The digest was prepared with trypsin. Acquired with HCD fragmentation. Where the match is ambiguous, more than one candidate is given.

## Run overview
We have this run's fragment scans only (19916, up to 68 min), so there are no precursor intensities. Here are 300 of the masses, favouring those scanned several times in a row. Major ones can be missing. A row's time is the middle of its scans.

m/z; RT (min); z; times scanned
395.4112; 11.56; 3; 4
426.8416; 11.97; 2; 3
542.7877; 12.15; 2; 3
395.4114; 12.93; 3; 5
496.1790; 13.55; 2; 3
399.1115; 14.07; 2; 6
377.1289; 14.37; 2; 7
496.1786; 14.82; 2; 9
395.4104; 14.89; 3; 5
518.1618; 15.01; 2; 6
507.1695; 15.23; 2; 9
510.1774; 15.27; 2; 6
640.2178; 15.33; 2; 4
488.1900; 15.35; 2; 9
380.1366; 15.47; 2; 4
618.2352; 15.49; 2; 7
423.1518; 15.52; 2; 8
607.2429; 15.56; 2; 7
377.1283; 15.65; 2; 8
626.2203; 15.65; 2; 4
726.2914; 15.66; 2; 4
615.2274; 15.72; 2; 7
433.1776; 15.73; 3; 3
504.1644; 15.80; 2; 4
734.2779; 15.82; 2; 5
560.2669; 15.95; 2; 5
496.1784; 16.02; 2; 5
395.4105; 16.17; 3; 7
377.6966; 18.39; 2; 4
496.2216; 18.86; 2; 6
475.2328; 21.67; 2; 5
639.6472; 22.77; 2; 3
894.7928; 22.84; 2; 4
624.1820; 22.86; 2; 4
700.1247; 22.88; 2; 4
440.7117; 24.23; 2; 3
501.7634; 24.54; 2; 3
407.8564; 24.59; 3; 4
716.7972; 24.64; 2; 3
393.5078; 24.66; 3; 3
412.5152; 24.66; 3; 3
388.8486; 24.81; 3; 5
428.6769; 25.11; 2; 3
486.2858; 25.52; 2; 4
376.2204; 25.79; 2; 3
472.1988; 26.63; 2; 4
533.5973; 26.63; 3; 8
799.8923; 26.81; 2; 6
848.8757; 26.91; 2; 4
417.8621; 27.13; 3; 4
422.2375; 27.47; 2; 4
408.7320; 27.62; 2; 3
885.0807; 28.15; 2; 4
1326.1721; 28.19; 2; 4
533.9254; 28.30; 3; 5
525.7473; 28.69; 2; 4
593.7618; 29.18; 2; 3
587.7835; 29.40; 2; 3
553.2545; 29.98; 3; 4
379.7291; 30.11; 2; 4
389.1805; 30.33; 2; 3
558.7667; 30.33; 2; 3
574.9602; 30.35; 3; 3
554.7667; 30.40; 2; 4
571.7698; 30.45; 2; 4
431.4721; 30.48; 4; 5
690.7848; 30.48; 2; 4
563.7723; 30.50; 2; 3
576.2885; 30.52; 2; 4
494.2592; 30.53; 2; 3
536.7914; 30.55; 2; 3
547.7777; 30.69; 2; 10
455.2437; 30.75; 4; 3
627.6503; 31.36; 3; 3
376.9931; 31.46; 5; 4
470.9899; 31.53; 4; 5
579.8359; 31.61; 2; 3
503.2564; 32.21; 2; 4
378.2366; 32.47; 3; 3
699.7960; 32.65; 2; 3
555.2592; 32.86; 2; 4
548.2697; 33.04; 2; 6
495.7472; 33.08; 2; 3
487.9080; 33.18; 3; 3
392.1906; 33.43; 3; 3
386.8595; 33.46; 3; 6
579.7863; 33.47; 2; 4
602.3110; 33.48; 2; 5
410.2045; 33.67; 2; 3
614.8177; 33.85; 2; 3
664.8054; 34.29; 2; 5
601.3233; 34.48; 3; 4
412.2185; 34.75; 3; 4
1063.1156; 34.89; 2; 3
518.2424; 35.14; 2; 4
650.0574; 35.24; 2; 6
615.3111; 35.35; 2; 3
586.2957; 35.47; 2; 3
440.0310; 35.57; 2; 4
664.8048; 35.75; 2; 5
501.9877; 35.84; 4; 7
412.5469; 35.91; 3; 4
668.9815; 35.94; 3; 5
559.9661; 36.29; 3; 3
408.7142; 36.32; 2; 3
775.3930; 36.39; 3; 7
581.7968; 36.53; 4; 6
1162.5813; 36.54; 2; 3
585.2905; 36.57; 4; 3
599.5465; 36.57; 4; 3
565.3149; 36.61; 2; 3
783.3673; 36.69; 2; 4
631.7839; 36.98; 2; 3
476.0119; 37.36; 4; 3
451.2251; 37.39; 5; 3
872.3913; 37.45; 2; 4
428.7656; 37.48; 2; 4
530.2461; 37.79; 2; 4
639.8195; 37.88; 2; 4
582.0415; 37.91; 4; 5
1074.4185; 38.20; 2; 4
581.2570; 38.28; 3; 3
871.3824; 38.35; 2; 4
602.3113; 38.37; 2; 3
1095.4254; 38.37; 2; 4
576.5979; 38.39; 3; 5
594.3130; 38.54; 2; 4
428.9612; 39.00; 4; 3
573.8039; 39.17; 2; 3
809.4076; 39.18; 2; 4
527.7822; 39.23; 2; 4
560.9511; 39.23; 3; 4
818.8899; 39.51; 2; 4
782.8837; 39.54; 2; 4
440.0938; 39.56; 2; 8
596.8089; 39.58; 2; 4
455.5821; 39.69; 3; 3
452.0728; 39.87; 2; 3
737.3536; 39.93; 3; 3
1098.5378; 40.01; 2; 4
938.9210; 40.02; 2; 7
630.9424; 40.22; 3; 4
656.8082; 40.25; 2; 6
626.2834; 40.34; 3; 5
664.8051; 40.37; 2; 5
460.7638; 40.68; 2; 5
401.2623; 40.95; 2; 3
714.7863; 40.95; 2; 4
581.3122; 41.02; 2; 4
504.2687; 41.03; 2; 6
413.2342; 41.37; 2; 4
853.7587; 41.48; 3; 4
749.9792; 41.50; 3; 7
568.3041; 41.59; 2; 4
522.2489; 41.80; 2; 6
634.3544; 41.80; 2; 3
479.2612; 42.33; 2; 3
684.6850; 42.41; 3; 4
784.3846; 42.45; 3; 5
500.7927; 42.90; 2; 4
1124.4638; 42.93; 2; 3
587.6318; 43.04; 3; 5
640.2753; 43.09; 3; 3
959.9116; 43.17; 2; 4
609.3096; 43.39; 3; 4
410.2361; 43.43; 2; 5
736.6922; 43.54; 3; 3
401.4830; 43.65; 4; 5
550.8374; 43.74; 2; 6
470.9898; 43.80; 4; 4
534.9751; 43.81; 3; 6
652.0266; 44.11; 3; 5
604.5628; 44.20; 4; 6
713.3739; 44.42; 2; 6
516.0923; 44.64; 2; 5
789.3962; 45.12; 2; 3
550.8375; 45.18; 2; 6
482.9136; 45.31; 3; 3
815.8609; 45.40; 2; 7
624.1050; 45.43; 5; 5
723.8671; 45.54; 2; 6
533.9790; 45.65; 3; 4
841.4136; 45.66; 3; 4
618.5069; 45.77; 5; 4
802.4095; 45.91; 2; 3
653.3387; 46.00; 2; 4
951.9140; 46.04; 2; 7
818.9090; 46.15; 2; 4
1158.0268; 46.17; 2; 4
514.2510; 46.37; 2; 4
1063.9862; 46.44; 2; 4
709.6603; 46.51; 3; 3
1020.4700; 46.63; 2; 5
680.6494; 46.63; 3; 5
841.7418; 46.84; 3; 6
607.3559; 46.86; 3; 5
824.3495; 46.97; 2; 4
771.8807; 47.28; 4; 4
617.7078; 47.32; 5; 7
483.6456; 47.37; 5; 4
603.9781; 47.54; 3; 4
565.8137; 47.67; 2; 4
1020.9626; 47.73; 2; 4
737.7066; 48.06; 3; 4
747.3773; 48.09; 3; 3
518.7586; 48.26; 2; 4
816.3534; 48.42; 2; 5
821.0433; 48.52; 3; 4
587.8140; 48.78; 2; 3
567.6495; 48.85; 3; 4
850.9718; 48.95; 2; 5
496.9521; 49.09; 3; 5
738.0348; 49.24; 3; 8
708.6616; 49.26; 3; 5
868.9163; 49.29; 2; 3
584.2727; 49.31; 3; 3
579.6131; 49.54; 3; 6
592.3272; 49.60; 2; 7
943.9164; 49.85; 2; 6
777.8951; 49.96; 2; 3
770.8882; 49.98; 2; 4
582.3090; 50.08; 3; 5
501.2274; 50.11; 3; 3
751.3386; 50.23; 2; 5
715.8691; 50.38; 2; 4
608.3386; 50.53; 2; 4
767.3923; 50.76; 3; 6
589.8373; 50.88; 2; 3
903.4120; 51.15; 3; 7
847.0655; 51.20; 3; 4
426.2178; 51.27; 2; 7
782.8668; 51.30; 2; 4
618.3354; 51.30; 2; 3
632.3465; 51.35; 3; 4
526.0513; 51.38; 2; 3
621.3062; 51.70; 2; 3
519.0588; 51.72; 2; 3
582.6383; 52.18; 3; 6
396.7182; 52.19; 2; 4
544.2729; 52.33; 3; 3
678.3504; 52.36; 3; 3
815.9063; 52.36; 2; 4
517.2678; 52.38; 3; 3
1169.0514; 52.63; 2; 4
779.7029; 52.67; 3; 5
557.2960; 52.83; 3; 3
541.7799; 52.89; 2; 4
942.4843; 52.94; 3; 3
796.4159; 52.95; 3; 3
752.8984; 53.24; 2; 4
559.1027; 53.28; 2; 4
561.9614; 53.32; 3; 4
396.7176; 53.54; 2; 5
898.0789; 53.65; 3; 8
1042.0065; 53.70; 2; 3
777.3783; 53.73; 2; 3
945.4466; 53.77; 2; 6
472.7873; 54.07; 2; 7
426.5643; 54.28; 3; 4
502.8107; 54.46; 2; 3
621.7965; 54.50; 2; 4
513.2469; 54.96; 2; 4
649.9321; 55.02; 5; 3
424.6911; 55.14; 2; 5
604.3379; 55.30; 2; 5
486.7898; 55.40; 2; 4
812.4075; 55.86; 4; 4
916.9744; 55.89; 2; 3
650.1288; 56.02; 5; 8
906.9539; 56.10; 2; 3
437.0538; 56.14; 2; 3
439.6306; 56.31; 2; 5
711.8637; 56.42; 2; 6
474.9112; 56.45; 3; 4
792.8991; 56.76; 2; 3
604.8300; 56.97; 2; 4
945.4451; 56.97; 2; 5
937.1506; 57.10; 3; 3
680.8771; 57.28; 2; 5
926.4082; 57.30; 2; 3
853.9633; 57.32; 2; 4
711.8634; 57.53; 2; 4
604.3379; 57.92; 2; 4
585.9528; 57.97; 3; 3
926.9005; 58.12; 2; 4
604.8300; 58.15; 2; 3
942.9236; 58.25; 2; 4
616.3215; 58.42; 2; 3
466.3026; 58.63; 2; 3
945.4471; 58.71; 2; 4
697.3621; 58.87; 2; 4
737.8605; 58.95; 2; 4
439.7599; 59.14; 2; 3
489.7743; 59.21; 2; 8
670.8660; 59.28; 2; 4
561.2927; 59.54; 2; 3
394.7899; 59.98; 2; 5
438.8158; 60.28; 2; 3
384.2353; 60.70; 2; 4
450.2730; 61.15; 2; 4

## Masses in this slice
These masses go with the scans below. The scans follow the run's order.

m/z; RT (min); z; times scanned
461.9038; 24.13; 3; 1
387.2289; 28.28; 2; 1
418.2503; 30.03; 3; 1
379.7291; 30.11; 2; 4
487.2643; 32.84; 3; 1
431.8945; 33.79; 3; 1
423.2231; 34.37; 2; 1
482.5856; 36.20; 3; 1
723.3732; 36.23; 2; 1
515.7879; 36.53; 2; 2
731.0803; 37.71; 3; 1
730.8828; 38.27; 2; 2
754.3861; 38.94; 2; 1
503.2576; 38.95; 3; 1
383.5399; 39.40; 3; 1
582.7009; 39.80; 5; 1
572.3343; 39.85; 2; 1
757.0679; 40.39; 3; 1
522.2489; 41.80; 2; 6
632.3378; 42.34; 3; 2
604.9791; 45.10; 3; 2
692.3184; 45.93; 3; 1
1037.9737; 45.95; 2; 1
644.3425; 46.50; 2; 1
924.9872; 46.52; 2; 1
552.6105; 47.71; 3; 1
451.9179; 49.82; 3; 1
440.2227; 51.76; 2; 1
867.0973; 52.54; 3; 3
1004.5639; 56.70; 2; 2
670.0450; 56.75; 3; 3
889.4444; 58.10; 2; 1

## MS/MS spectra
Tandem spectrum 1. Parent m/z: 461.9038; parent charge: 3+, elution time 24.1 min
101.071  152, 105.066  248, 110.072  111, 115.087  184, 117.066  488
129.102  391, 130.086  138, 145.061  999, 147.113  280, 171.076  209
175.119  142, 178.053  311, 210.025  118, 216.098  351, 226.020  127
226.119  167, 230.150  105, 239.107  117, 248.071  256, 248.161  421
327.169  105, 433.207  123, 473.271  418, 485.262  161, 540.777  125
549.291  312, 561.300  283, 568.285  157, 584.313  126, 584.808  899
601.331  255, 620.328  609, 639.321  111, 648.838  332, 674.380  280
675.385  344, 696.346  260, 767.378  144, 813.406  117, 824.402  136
Marked peaks:
mz,ion
147.113,y(1) +K
248.161,y(2) +T
473.271,y(4) +PQ
601.331,y(6) +GA
813.406,y(8) +PN[Deamidated]
485.262,y(9)^2+ +R
549.291,y(10)^2+ +Q
584.808,y(11)^2+ +A
620.328,y(12)^2+ +A
648.838,y(13)^2+ +G
145.061,b(2) +SG
216.098,b(3) +A
129.102,y(1)-H2O
130.086,y(1)-NH3
230.150,y(2)-H2O
540.777,y(10)-NH3^2+
117.066,a(2)
226.119,internal-PQ
327.169,internal-PQT
101.071,imm. Q
Candidates:
1. SGAAQRPN[Deamidated]GAPQTK: 98%

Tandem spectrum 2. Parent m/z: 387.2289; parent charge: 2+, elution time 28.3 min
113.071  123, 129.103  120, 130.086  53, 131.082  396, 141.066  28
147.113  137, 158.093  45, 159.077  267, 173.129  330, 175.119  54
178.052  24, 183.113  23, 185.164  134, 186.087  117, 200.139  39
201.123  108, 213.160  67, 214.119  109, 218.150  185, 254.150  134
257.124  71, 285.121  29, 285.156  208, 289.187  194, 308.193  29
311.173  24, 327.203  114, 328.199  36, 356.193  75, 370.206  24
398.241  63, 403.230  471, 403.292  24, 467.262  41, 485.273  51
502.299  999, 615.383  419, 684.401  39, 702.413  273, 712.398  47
Marked peaks:
mz,ion
147.113,y(1) +K
218.150,y(2) +A
289.187,y(3) +A
403.230,y(4) +N
502.299,y(5) +V
615.383,y(6) +I
308.193,y(6)^2+
702.413,y(7) +S
159.077,b(2) +AS
485.273,b(5) +IVN
129.103,y(1)-H2O
130.086,y(1)-NH3
200.139,y(2)-H2O
201.123,y(2)-NH3
684.401,y(7)-H2O
141.066,b(2)-H2O
254.150,b(3)-H2O
467.262,b(5)-H2O
131.082,a(2)
158.093,internal-NA-CO
185.164,internal-IV-CO
186.087,internal-NA
213.160,internal-IV
214.119,internal-VN
257.124,internal-NAA
285.156,internal-VNA
327.203,internal-IVN
356.193,internal-VNAA
398.241,internal-IVNA
Candidates:
1. ASIVNAAK: 99%

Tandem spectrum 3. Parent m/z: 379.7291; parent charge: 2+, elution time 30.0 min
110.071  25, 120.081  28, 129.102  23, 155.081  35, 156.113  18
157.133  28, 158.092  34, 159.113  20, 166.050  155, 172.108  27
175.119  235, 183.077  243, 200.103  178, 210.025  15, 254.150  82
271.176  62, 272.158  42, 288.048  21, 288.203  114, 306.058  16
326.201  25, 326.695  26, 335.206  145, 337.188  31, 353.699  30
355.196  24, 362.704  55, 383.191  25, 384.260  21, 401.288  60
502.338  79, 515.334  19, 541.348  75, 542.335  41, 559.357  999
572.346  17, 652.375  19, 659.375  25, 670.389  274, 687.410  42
Marked peaks:
mz,ion
175.119,y(1) +R
288.203,y(2) +I
401.288,y(3) +L
502.338,y(4) +T
559.357,y(5) +G
687.410,y(6) +Q
200.103,b(2) +AQ
158.092,y(1)-NH3
271.176,y(2)-NH3
384.260,y(3)-NH3
541.348,y(5)-H2O
542.335,y(5)-NH3
670.389,y(6)-NH3
335.206,y(6)-H2O^2+
183.077,b(2)-NH3
172.108,a(2)
254.150,internal-GTL-H2O
272.158,internal-GTL
Candidates:
1. AQGTLIR: 99%

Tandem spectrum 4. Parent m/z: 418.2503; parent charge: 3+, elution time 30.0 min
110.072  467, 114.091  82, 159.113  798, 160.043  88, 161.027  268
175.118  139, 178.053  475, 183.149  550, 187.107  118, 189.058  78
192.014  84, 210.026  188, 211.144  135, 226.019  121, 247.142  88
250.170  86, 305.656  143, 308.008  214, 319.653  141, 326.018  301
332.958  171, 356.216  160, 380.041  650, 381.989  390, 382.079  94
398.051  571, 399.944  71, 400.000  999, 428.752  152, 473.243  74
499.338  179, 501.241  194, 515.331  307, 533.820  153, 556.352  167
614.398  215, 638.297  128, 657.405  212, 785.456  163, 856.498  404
Marked peaks:
mz,ion
499.338,y(4)
250.170,y(4)^2+
556.352,y(5) +G
657.405,y(6) +T
785.456,y(7) +Q
856.498,y(8) +A
428.752,y(8)^2+
533.820,y(10)^2+ +PI
356.216,y(10)^3+
187.107,b(2) +SV
159.113,a(2)
Candidates:
1. SVPIAQTGPVRK: 99%
Probable second peptide in the scan: RADGTHVINLR [z=3] - y(1) 175.118, b(5) 501.241, y(4) 515.331, y(5) 614.398, b(6) 638.297

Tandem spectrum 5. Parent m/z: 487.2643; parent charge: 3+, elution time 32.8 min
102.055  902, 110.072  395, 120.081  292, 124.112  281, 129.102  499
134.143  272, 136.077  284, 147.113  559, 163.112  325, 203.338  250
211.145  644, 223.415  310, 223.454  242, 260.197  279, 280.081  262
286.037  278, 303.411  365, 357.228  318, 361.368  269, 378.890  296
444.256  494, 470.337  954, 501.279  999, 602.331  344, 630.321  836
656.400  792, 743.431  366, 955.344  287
Marked peaks:
mz,ion
147.113,y(1) +K
260.197,y(2) +I
470.337,y(4) +PL
656.400,y(6) +GE
743.431,y(7) +S
357.228,b(3) +RSL
444.256,b(4) +S
501.279,b(5) +G
630.321,b(6) +E
129.102,y(1)-H2O
602.331,a(6)
211.145,internal-PL
102.055,imm. E
Candidates:
1. RSLSGESSGEPLIK: 99%

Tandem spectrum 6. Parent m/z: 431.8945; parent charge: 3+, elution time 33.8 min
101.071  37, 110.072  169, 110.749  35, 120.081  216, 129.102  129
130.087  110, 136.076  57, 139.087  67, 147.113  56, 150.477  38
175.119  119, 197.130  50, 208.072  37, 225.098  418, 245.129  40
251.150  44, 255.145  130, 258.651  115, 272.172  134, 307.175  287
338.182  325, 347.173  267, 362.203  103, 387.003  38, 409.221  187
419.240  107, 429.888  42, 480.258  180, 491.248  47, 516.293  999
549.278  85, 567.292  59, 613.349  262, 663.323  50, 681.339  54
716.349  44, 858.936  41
Marked peaks:
mz,ion
175.119,y(1) +R
272.172,y(2) +P
419.240,y(3) +F
516.293,y(4) +P
258.651,y(4)^2+
613.349,y(5) +P
307.175,y(5)^2+
225.098,b(2) +SH
338.182,b(3) +L
409.221,b(4) +A
480.258,b(5) +A
567.292,b(6) +S
681.339,b(7) +N
255.145,y(2)-NH3
549.278,b(6)-H2O
663.323,b(7)-H2O
245.129,internal-PF
251.150,internal-HL
110.072,imm. H
120.081,imm. F
Candidates:
1. SHLAASNPPFPR: 99%

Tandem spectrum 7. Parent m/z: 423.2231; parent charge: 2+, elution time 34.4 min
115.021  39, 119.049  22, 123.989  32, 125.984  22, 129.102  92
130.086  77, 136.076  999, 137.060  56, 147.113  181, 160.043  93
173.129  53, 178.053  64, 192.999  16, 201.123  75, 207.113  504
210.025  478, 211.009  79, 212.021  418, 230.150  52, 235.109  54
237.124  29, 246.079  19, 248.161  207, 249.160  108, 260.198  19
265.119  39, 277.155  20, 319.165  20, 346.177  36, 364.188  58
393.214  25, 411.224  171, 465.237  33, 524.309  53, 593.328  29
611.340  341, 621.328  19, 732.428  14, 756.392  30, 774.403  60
Marked peaks:
mz,ion
147.113,y(1) +K
248.161,y(2) +T
411.224,y(3) +Y
524.309,y(4) +L
611.340,y(5) +S
774.403,y(6) +Y
235.109,b(2) +AY
129.102,y(1)-H2O
130.086,y(1)-NH3
230.150,y(2)-H2O
393.214,y(3)-H2O
593.328,y(5)-H2O
756.392,y(6)-H2O
207.113,a(2)
173.129,internal-SL-CO
201.123,internal-SL
237.124,internal-YT-CO
249.160,internal-LY-CO
265.119,internal-YT
277.155,internal-LY
346.177,internal-YSL-H2O
364.188,internal-YSL
465.237,internal-SLYT
136.076,imm. Y
Candidates:
1. AYSLYTK: 99%

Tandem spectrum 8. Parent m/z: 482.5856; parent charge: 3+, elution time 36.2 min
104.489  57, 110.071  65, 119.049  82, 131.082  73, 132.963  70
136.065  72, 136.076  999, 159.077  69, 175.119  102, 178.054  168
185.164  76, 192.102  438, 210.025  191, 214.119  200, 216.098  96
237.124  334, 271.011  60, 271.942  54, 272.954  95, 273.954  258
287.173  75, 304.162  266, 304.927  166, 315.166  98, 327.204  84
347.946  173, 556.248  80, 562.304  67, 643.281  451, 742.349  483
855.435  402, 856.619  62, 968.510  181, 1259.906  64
Marked peaks:
mz,ion
175.119,y(1) +R
304.162,y(2) +E
556.248,y(4) +HD
643.281,y(5) +S
742.349,y(6) +V
855.435,y(7) +L
968.510,y(8) +I
237.124,a(2)
131.082,internal-TG-CO
159.077,internal-TG
214.119,internal-GGV
216.098,internal-TGG
315.166,internal-TGGV
327.204,internal-GGVI
110.071,imm. H
136.076,imm. Y
Candidates:
1. YTGGVILVSHDER: 99%

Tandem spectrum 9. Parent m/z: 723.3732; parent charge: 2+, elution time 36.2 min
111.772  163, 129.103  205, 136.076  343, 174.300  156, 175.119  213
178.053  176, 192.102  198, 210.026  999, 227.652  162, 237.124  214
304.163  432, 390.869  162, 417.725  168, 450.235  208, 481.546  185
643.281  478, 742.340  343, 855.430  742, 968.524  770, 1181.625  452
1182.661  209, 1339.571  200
The same neutral mass as scan 8, in a different charge state and at about the same time. Recurring here: scan 8's y(1), y(2), y(5), y(6), y(7) and y(8).
Marked peaks:
mz,ion
175.119,y(1) +R
304.163,y(2) +E
643.281,y(5) +SHD
742.340,y(6) +V
855.430,y(7) +L
968.524,y(8) +I
1181.625,y(11) +GGV
237.124,a(2)
136.076,imm. Y
Candidates:
1. YTGGVILVSHDER: 99%

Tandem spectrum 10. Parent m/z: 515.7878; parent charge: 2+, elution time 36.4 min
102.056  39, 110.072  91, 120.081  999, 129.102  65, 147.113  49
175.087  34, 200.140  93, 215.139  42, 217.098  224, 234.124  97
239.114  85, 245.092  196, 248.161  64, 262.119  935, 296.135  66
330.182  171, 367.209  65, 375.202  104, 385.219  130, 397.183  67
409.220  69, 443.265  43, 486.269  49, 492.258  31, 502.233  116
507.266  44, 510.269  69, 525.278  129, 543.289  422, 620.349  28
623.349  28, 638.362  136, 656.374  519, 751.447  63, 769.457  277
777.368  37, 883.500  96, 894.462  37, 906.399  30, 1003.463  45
Marked peaks:
mz,ion
147.113,y(1) +K
248.161,y(2) +T
385.219,y(3) +H
486.269,y(4) +T
543.289,y(5) +G
656.374,y(6) +L
769.457,y(7) +I
883.500,y(8) +N
262.119,b(2) +FN
375.202,b(3) +I
129.102,y(1)-H2O
367.209,y(3)-H2O
525.278,y(5)-H2O
638.362,y(6)-H2O
751.447,y(7)-H2O
245.092,b(2)-NH3
234.124,a(2)
239.114,internal-TH
296.135,internal-GTH
397.183,internal-GTHT
409.220,internal-LGTH
110.072,imm. H
120.081,imm. F
Candidates:
1. FNILGTHTK: 99%

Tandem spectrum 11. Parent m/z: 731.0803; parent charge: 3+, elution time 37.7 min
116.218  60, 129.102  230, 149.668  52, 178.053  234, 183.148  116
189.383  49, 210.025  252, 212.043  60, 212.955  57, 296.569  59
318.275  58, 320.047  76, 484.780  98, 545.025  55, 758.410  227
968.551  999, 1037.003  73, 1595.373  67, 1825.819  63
Marked peaks:
mz,ion
758.410,y(7)
968.551,y(9) +PI
484.780,y(9)^2+
Candidates:
1. KVPAAVQGERSVPITQTGPVR as its M+1 isotope: 50%
2. KVPAAVQ[Deamidated]GERSVPITQTGPVR: 10%
3. none of these: 40%

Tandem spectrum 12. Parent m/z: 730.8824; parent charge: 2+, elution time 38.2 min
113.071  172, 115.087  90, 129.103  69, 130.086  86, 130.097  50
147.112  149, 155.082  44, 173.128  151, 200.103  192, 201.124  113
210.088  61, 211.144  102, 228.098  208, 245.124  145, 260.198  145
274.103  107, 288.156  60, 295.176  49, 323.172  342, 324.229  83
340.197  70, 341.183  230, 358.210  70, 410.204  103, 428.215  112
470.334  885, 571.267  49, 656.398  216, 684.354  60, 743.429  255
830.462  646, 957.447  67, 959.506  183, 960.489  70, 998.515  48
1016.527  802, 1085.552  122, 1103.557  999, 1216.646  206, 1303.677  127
Relative to scan 5, the neutral mass is about 0.98 Da heavier. Recurring here: scan 5's y(1), y(2), y(4), y(6) and y(7). Shifted by that mass: that scan's b(3) to 358.210.
Marked peaks:
mz,ion
147.112,y(1) +K
260.198,y(2) +I
470.334,y(4) +PL
656.398,y(6) +GE
743.429,y(7) +S
830.462,y(8) +S
959.506,y(9) +E
1016.527,y(10) +G
1103.557,y(11) +S
1216.646,y(12) +L
1303.677,y(13) +S
245.124,b(2) +R[Deamidated]S
358.210,b(3) +L
129.103,y(1)-H2O
130.086,y(1)-NH3
998.515,y(10)-H2O
1085.552,y(11)-H2O
228.098,b(2)-NH3
340.197,b(3)-H2O
341.183,b(3)-NH3
428.215,b(4)-NH3
130.097,a(1)
173.128,internal-SL-CO
201.124,internal-SL
211.144,internal-PL
274.103,internal-SGE
288.156,internal-SLS
324.229,internal-PLI
Candidates:
1. R[Deamidated]SLSGESSGEPLIK: 90%

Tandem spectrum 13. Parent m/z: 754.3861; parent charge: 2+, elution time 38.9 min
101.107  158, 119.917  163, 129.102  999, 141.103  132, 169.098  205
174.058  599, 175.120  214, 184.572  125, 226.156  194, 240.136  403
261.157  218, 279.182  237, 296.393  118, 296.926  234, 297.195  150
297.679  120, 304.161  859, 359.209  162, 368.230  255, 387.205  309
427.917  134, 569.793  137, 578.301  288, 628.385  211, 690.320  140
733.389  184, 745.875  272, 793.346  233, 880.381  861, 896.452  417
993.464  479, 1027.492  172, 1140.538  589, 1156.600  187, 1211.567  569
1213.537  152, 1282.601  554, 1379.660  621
Marked peaks:
mz,ion
175.120,y(1) +R
304.161,y(2) +E
793.346,y(6)
880.381,y(7) +S
993.464,y(8) +I
1140.538,y(9) +F
1211.567,y(10) +A
1282.601,y(11) +A
1379.660,y(12) +P
226.156,b(2) +KP
297.195,b(3) +A
368.230,b(4) +A
628.385,b(6) +FI
279.182,b(3)-H2O
101.107,a(1)
745.875,prec-NH3^2+
141.103,internal-PA-CO
169.098,internal-PA
240.136,internal-PAA
387.205,internal-PAAF
Candidates:
1. KPAAFISTIC[Carbamidomethyl]DER: 90%

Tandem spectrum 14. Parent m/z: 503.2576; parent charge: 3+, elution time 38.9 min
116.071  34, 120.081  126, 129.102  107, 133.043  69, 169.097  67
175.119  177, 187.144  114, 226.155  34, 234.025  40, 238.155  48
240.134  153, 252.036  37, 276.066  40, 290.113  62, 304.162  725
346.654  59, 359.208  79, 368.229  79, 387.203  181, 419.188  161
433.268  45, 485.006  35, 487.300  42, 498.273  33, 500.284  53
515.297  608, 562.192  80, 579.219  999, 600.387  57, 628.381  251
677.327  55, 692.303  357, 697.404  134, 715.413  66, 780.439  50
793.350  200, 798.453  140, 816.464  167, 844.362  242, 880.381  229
The same neutral mass as scan 13, in a different charge state and at about the same time. Recurring here: scan 13's b(2), b(4), b(6), y(1), y(2), y(6) and y(7).
Marked peaks:
mz,ion
175.119,y(1) +R
304.162,y(2) +E
419.188,y(3) +D
579.219,y(4) +C[Carbamidomethyl]
290.113,y(4)^2+
692.303,y(5) +I
346.654,y(5)^2+
793.350,y(6) +T
880.381,y(7) +S
226.155,b(2) +KP
368.229,b(4) +AA
515.297,b(5) +F
628.381,b(6) +I
715.413,b(7) +S
816.464,b(8) +T
562.192,y(4)-NH3
498.273,b(5)-NH3
697.404,b(7)-H2O
798.453,b(8)-H2O
487.300,a(5)
600.387,a(6)
169.097,internal-PA
240.134,internal-PAA
276.066,internal-C[Carbamidomethyl]D
387.203,internal-PAAF
500.284,internal-PAAFI
120.081,imm. F
133.043,imm. C(cam)
Candidates:
1. KPAAFISTIC[Carbamidomethyl]DER: 99%

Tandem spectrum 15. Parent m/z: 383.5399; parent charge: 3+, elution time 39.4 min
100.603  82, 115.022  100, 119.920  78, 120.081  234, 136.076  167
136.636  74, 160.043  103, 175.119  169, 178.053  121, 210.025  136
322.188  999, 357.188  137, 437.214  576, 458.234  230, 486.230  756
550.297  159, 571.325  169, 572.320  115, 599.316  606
Marked peaks:
mz,ion
175.119,y(1) +R
322.188,y(2) +F
437.214,y(3) +D
550.297,y(4) +I
357.188,b(3) +ARE
486.230,b(4) +E
599.316,b(5) +L
458.234,a(4)
120.081,imm. F
Candidates:
1. AREELIDFR: 99%

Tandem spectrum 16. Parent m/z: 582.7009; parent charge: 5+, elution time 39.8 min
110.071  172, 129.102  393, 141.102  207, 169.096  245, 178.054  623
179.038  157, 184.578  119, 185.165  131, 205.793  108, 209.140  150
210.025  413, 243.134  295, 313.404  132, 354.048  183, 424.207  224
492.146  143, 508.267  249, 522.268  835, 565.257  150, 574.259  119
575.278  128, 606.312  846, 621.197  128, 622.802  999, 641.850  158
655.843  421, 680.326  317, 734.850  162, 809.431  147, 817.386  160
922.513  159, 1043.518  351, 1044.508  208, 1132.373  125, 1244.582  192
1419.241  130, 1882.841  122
Marked peaks:
mz,ion
680.326,y(6)
817.386,y(7) +H
1244.582,y(11)
622.802,y(11)^2+
424.207,b(8)^2+
1043.518,b(10) +PV
522.268,b(10)^2+
606.312,b(12)^2+ +PA
655.843,b(13)^2+ +V
129.102,y(1)-H2O
565.257,y(5)-H2O
734.850,y(13)-H2O^2+
209.140,a(2)
141.102,internal-AP-CO
169.096,internal-AP
243.134,internal-LE
110.071,imm. H
Candidates:
1. HVIDSHSAPVPAVLEIPSKDHPYDASK: 90%

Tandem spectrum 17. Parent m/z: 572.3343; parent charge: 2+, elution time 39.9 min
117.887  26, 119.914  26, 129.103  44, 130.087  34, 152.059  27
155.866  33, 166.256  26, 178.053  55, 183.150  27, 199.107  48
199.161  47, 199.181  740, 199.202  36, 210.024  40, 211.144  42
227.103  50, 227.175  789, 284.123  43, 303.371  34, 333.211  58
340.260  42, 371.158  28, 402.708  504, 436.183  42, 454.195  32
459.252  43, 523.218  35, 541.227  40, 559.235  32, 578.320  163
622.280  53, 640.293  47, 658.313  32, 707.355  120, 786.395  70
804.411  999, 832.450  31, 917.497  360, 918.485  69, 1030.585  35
Marked peaks:
mz,ion
333.211,y(3) +SVK
578.320,y(6) +GST
707.355,y(7) +E
804.411,y(8) +P
402.708,y(8)^2+
917.497,y(9) +L
459.252,y(9)^2+
1030.585,y(10) +I
227.175,b(2) +II
340.260,b(3) +L
129.103,y(1)-H2O
130.087,y(1)-NH3
786.395,y(8)-H2O
199.181,a(2)
183.150,internal-LP-CO
199.107,internal-PE-CO
211.144,internal-LP
227.103,internal-PE
284.123,internal-PEG
371.158,internal-PEGS
559.235,internal-PEGSTS
Candidates:
1. IILPEGSTSVK: 99%

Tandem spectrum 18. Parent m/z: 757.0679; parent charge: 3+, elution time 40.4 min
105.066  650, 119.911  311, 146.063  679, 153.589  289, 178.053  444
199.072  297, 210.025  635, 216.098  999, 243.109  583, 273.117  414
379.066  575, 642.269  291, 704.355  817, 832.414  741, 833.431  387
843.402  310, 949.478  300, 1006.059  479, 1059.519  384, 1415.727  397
Marked peaks:
mz,ion
704.355,y(6)
832.414,y(7) +Q
216.098,b(2) +SQ
273.117,b(3) +G
199.072,b(2)-NH3
Candidates:
1. SQGVN[Deamidated]QLKPTRNLQSIAEER: 25%
2. SQGVNQLKPTRN[Deamidated]LQSIAEER: 25%
3. SQGVNQ[Deamidated]LKPTRNLQSIAEER: 5%
4. none of these: 45%

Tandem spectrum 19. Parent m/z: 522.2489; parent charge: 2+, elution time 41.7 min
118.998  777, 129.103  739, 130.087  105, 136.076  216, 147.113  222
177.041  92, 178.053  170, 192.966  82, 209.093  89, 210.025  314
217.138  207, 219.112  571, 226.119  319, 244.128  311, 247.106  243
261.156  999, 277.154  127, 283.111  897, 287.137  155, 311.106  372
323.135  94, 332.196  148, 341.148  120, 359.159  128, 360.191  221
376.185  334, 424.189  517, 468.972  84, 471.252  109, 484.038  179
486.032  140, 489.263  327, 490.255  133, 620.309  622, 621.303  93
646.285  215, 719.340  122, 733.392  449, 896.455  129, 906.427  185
Marked peaks:
mz,ion
147.113,y(1) +K
261.156,y(2) +N
376.185,y(3) +D
489.263,y(4) +L
620.309,y(5) +M
733.392,y(6) +L
896.455,y(7) +Y
311.106,b(2) +M[Oxidation]Y
424.189,b(3) +L
129.103,y(1)-H2O
130.087,y(1)-NH3
244.128,y(2)-NH3
359.159,y(3)-NH3
471.252,y(4)-H2O
247.106,b(2)-CH4SO
360.191,b(3)-CH4SO
719.340,b(6)-CH4SO
283.111,a(2)
277.154,internal-YL
136.076,imm. Y
Candidates:
1. M[Oxidation]YLMLDNK: 99%

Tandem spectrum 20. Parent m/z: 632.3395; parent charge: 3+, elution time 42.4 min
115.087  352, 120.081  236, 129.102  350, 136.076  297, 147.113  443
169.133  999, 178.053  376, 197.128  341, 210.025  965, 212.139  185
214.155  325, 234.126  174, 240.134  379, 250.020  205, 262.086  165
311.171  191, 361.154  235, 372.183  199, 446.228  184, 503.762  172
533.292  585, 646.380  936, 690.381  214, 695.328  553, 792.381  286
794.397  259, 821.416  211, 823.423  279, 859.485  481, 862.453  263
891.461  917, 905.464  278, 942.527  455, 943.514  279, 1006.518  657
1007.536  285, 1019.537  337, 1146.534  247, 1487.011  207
Marked peaks: no assignments
Candidates: unknown

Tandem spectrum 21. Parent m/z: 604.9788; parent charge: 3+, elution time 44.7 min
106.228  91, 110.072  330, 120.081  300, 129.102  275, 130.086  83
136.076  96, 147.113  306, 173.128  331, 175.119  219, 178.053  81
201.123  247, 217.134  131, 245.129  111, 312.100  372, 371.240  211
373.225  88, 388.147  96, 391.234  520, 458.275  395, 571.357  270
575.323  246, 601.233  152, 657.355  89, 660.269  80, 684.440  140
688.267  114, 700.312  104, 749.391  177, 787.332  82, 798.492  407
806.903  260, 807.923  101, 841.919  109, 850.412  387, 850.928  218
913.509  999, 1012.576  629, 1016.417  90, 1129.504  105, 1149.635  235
Marked peaks:
mz,ion
175.119,y(1) +R
371.240,y(3) +PV
458.275,y(4) +S
571.357,y(5) +L
684.440,y(6) +L
798.492,y(7) +N
913.509,y(8) +N[Deamidated]
1012.576,y(9) +V
1149.635,y(10) +H
575.323,y(10)^2+
749.391,y(13)^2+ +ANY
806.903,y(14)^2+ +D
850.412,y(15)^2+ +S
201.123,b(2) +LS
1129.504,b(10)
391.234,y(7)-NH3^2+
841.919,y(15)-NH3^2+
173.128,a(2)
388.147,internal-SDAN
110.072,imm. H
136.076,imm. Y
Candidates:
1. LSDANYHVN[Deamidated]NLLSPVR: 95%
2. LSDANYHVNN[Deamidated]LLSPVR: 5%

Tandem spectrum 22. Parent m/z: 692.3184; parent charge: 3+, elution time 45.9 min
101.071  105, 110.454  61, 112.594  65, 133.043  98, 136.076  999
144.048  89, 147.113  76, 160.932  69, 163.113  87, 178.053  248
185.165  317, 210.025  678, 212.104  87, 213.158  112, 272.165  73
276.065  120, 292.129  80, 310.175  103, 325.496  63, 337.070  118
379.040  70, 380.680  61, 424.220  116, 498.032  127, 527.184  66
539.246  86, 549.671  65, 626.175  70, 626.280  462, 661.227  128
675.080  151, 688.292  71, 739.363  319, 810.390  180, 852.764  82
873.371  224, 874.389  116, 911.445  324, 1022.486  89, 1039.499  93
Marked peaks:
mz,ion
147.113,y(1) +K
310.175,y(2) +Y
424.220,y(3) +N
539.246,y(4) +D
626.280,y(5) +S
739.363,y(6) +I
810.390,y(7) +A
911.445,y(8) +T
1039.499,y(9) +Q
213.158,b(2) +LV
688.292,b(6)
873.371,b(8) +NA
1022.486,y(9)-NH3
185.165,a(2)
276.065,internal-C[Carbamidomethyl]D
292.129,internal-YQ
101.071,imm. Q
133.043,imm. C(cam)
136.076,imm. Y
Candidates:
1. LVC[Carbamidomethyl]DAENAYQTAISDNYK: 99%

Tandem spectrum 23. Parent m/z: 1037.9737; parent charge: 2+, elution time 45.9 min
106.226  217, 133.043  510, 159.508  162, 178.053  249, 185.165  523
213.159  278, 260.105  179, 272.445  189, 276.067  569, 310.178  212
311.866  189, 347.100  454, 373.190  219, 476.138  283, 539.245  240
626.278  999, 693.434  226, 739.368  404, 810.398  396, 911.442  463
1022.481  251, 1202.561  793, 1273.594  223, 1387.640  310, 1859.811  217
Same neutral mass as scan 22, at another charge and at about the same time. The peaks in common include scan 22's b(2), y(2), y(4), y(5), y(6), y(7) and y(8).
Marked peaks:
mz,ion
310.178,y(2) +YK
539.245,y(4) +DN
626.278,y(5) +S
739.368,y(6) +I
810.398,y(7) +A
911.442,y(8) +T
1202.561,y(10) +YQ
1273.594,y(11) +A
1387.640,y(12) +N
213.159,b(2) +LV
373.190,b(3) +C[Carbamidomethyl]
1022.481,y(9)-NH3
185.165,a(2)
260.105,internal-VC[Carbamidomethyl]
276.067,internal-C[Carbamidomethyl]D
347.100,internal-C[Carbamidomethyl]DA
133.043,imm. C(cam)
Candidates:
1. LVC[Carbamidomethyl]DAENAYQTAISDNYK: 99%

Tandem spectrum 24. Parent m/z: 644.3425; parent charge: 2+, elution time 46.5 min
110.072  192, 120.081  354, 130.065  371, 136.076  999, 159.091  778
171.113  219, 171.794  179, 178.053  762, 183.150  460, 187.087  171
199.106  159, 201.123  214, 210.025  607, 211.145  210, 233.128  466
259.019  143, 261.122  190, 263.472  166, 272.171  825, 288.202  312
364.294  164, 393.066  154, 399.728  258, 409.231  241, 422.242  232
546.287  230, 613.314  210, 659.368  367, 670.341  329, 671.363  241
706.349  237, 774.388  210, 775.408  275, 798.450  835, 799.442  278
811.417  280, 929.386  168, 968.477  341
Marked peaks: no assignments
Candidates: unknown

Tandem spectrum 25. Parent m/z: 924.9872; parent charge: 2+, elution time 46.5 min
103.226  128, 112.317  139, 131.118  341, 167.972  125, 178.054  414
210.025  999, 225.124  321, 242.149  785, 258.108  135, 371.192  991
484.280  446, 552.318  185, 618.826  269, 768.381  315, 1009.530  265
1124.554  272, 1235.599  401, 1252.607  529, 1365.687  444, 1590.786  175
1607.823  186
Marked peaks:
mz,ion
552.318,y(4)
768.381,y(6) +SE
1009.530,y(8) +LQ
1124.554,y(9) +D
1252.607,y(10) +Q
1365.687,y(11) +I
1607.823,y(13) +EL
242.149,b(2) +LQ
371.192,b(3) +E
484.280,b(4) +L
1235.599,y(10)-NH3
1590.786,y(13)-NH3
225.124,b(2)-NH3
258.108,internal-QE
Candidates:
1. LQELIQDLQSEYNKK: 99%

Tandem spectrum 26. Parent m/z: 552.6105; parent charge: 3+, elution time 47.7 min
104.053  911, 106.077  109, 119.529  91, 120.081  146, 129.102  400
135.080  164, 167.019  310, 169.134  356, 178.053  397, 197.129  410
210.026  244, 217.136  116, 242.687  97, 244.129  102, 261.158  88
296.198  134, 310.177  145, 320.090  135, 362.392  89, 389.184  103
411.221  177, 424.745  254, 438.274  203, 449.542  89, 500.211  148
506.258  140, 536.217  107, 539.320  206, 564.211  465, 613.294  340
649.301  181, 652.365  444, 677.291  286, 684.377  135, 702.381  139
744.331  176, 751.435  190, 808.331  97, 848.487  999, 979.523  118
Marked peaks:
mz,ion
310.177,y(2) +YK
438.274,y(3) +K
652.365,y(5) +VD
751.435,y(6) +V
848.487,y(7) +P
424.745,y(7)^2+
979.523,y(8) +M
320.090,b(3) +M[Oxidation]DG
564.211,b(5) +PF
677.291,b(6) +I
808.331,b(7) +M
129.102,y(1)-H2O
500.211,b(5)-CH4SO
613.294,b(6)-CH4SO
536.217,a(5)
649.301,a(6)
169.134,internal-PV-CO
197.129,internal-PV
244.129,internal-DK
261.158,internal-FI
296.198,internal-PVV
411.221,internal-PVVD
506.258,internal-VDKY
539.320,internal-PVVDK
702.381,internal-PVVDKY
104.053,imm. M
120.081,imm. F
Candidates:
1. M[Oxidation]DGPFIMPVVDKYK: 99%

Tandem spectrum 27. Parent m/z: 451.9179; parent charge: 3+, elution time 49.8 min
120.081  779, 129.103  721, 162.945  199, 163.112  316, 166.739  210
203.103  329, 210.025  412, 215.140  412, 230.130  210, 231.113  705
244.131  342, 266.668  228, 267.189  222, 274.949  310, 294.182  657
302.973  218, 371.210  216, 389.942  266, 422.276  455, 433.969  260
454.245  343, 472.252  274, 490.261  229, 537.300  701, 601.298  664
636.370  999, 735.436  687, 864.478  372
Marked peaks:
mz,ion
294.182,y(2) +FK
422.276,y(3) +K
537.300,y(4) +D
636.370,y(5) +V
735.436,y(6) +V
864.478,y(7) +E
490.261,b(4)
129.103,y(1)-H2O
371.210,b(3)-H2O
472.252,b(4)-H2O
601.298,b(5)-H2O
215.140,internal-LT
120.081,imm. F
Candidates:
1. QFLTEVVDKFK: 99%

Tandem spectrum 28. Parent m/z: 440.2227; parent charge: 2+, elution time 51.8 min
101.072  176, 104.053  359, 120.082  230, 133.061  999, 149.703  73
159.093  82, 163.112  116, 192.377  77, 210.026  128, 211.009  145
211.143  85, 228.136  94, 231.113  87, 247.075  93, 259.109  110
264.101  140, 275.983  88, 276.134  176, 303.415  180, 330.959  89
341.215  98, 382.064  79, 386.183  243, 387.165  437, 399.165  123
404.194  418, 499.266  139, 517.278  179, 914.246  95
Marked peaks:
mz,ion
133.061,y(1) +N
264.101,y(2) +M
276.134,b(2) +QF
404.194,b(3) +Q
517.278,b(4) +I
247.075,y(2)-NH3
259.109,b(2)-NH3
386.183,b(3)-H2O
387.165,b(3)-NH3
499.266,b(4)-H2O
101.072,a(1)
104.053,imm. M
120.082,imm. F
Candidates:
1. QFQIVMN: 99%

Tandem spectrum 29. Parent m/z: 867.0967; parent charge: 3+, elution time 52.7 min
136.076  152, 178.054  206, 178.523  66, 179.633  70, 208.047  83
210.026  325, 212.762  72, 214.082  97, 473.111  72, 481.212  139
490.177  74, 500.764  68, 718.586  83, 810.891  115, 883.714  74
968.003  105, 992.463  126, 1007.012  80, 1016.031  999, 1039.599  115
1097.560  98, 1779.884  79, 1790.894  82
Marked peaks: no assignments
Candidates: not identified

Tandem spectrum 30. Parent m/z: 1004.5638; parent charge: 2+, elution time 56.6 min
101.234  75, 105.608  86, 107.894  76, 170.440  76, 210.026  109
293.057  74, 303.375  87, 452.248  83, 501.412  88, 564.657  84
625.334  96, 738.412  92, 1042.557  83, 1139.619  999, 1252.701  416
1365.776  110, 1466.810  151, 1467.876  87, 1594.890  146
Marked peaks:
mz,ion
1042.557,y(9)
1139.619,y(10) +P
1252.701,y(11) +I
1365.776,y(12) +I
1466.810,y(13) +T
1594.890,y(14) +Q
625.334,b(6)-H2O
738.412,b(7)-H2O
Candidates:
1. ISNVQTIIPALELANQQR: 90%

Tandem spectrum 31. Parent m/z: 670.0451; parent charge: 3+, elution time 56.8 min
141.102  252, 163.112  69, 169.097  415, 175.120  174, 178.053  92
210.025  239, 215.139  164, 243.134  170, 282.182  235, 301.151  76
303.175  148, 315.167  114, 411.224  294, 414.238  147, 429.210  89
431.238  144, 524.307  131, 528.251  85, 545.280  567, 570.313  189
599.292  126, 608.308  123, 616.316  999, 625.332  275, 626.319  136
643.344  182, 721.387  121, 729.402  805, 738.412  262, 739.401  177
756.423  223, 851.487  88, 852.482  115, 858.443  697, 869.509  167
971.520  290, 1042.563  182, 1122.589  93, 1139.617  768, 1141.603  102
Marked peaks:
mz,ion
175.120,y(1) +R
303.175,y(2) +Q
431.238,y(3) +Q
545.280,y(4) +N
616.316,y(5) +A
729.402,y(6) +L
858.443,y(7) +E
971.520,y(8) +L
1042.563,y(9) +A
1139.617,y(10) +P
570.313,y(10)^2+
315.167,b(3) +ISN
414.238,b(4) +V
643.344,b(6) +QT
756.423,b(7) +I
869.509,b(8) +I
528.251,y(4)-NH3
599.292,y(5)-NH3
1122.589,y(10)-NH3
625.332,b(6)-H2O
626.319,b(6)-NH3
738.412,b(7)-H2O
739.401,b(7)-NH3
852.482,b(8)-NH3
141.102,internal-PA-CO
169.097,internal-PA
215.139,internal-TI
243.134,internal-LE
282.182,internal-IPA
301.151,internal-SNV
411.224,internal-PALE
429.210,internal-SNVQ
524.307,internal-PALEL
Candidates:
1. ISNVQTIIPALELANQQR: 99%

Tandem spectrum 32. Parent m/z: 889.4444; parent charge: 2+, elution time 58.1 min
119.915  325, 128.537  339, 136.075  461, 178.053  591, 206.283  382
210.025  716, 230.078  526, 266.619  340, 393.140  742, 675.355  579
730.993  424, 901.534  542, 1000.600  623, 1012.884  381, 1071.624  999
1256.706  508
Marked peaks:
mz,ion
675.355,y(5)
901.534,y(7) +LI
1000.600,y(8) +V
1071.624,y(9) +A
1256.706,y(11) +GQ
230.078,b(2) +ND
393.140,b(3) +Y
136.075,imm. Y
Candidates:
1. NDYEGQAVLINC[Carbamidomethyl]LLR: 50%
2. NDYEGQAVIINC[Carbamidomethyl]LLR: 50%

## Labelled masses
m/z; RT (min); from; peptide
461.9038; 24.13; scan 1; SGAAQRPN[Deamidated]GAPQTK
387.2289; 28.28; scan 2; ASIVNAAK
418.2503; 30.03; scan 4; SVPIAQTGPVRK
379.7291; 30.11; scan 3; AQGTLIR
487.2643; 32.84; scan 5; RSLSGESSGEPLIK
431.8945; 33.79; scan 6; SHLAASNPPFPR
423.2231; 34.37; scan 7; AYSLYTK
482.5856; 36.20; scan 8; YTGGVILVSHDER
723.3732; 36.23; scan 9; YTGGVILVSHDER
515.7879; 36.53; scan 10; FNILGTHTK
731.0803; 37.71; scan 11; KVPAAVQGERSVPITQTGPVR as its M+1 isotope (only a guess)
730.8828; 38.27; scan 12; R[Deamidated]SLSGESSGEPLIK
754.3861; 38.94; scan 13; KPAAFISTIC[Carbamidomethyl]DER
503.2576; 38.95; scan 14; KPAAFISTIC[Carbamidomethyl]DER
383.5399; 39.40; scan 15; AREELIDFR
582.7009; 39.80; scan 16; HVIDSHSAPVPAVLEIPSKDHPYDASK
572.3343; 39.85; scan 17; IILPEGSTSVK
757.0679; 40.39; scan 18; SQGVN[Deamidated]QLKPTRNLQSIAEER (only a guess)
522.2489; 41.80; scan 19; M[Oxidation]YLMLDNK
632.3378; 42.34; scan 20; not assigned
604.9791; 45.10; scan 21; LSDANYHVN[Deamidated]NLLSPVR (site uncertain)
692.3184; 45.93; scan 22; LVC[Carbamidomethyl]DAENAYQTAISDNYK
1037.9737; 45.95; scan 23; LVC[Carbamidomethyl]DAENAYQTAISDNYK
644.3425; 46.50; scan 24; not assigned
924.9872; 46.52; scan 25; LQELIQDLQSEYNKK
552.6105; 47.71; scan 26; M[Oxidation]DGPFIMPVVDKYK
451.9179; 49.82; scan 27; QFLTEVVDKFK
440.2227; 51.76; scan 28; QFQIVMN
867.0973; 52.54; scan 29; not assigned
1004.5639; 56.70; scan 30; ISNVQTIIPALELANQQR
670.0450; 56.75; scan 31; ISNVQTIIPALELANQQR
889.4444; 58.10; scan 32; NDYEGQAVLINC[Carbamidomethyl]LLR (I or L uncertain)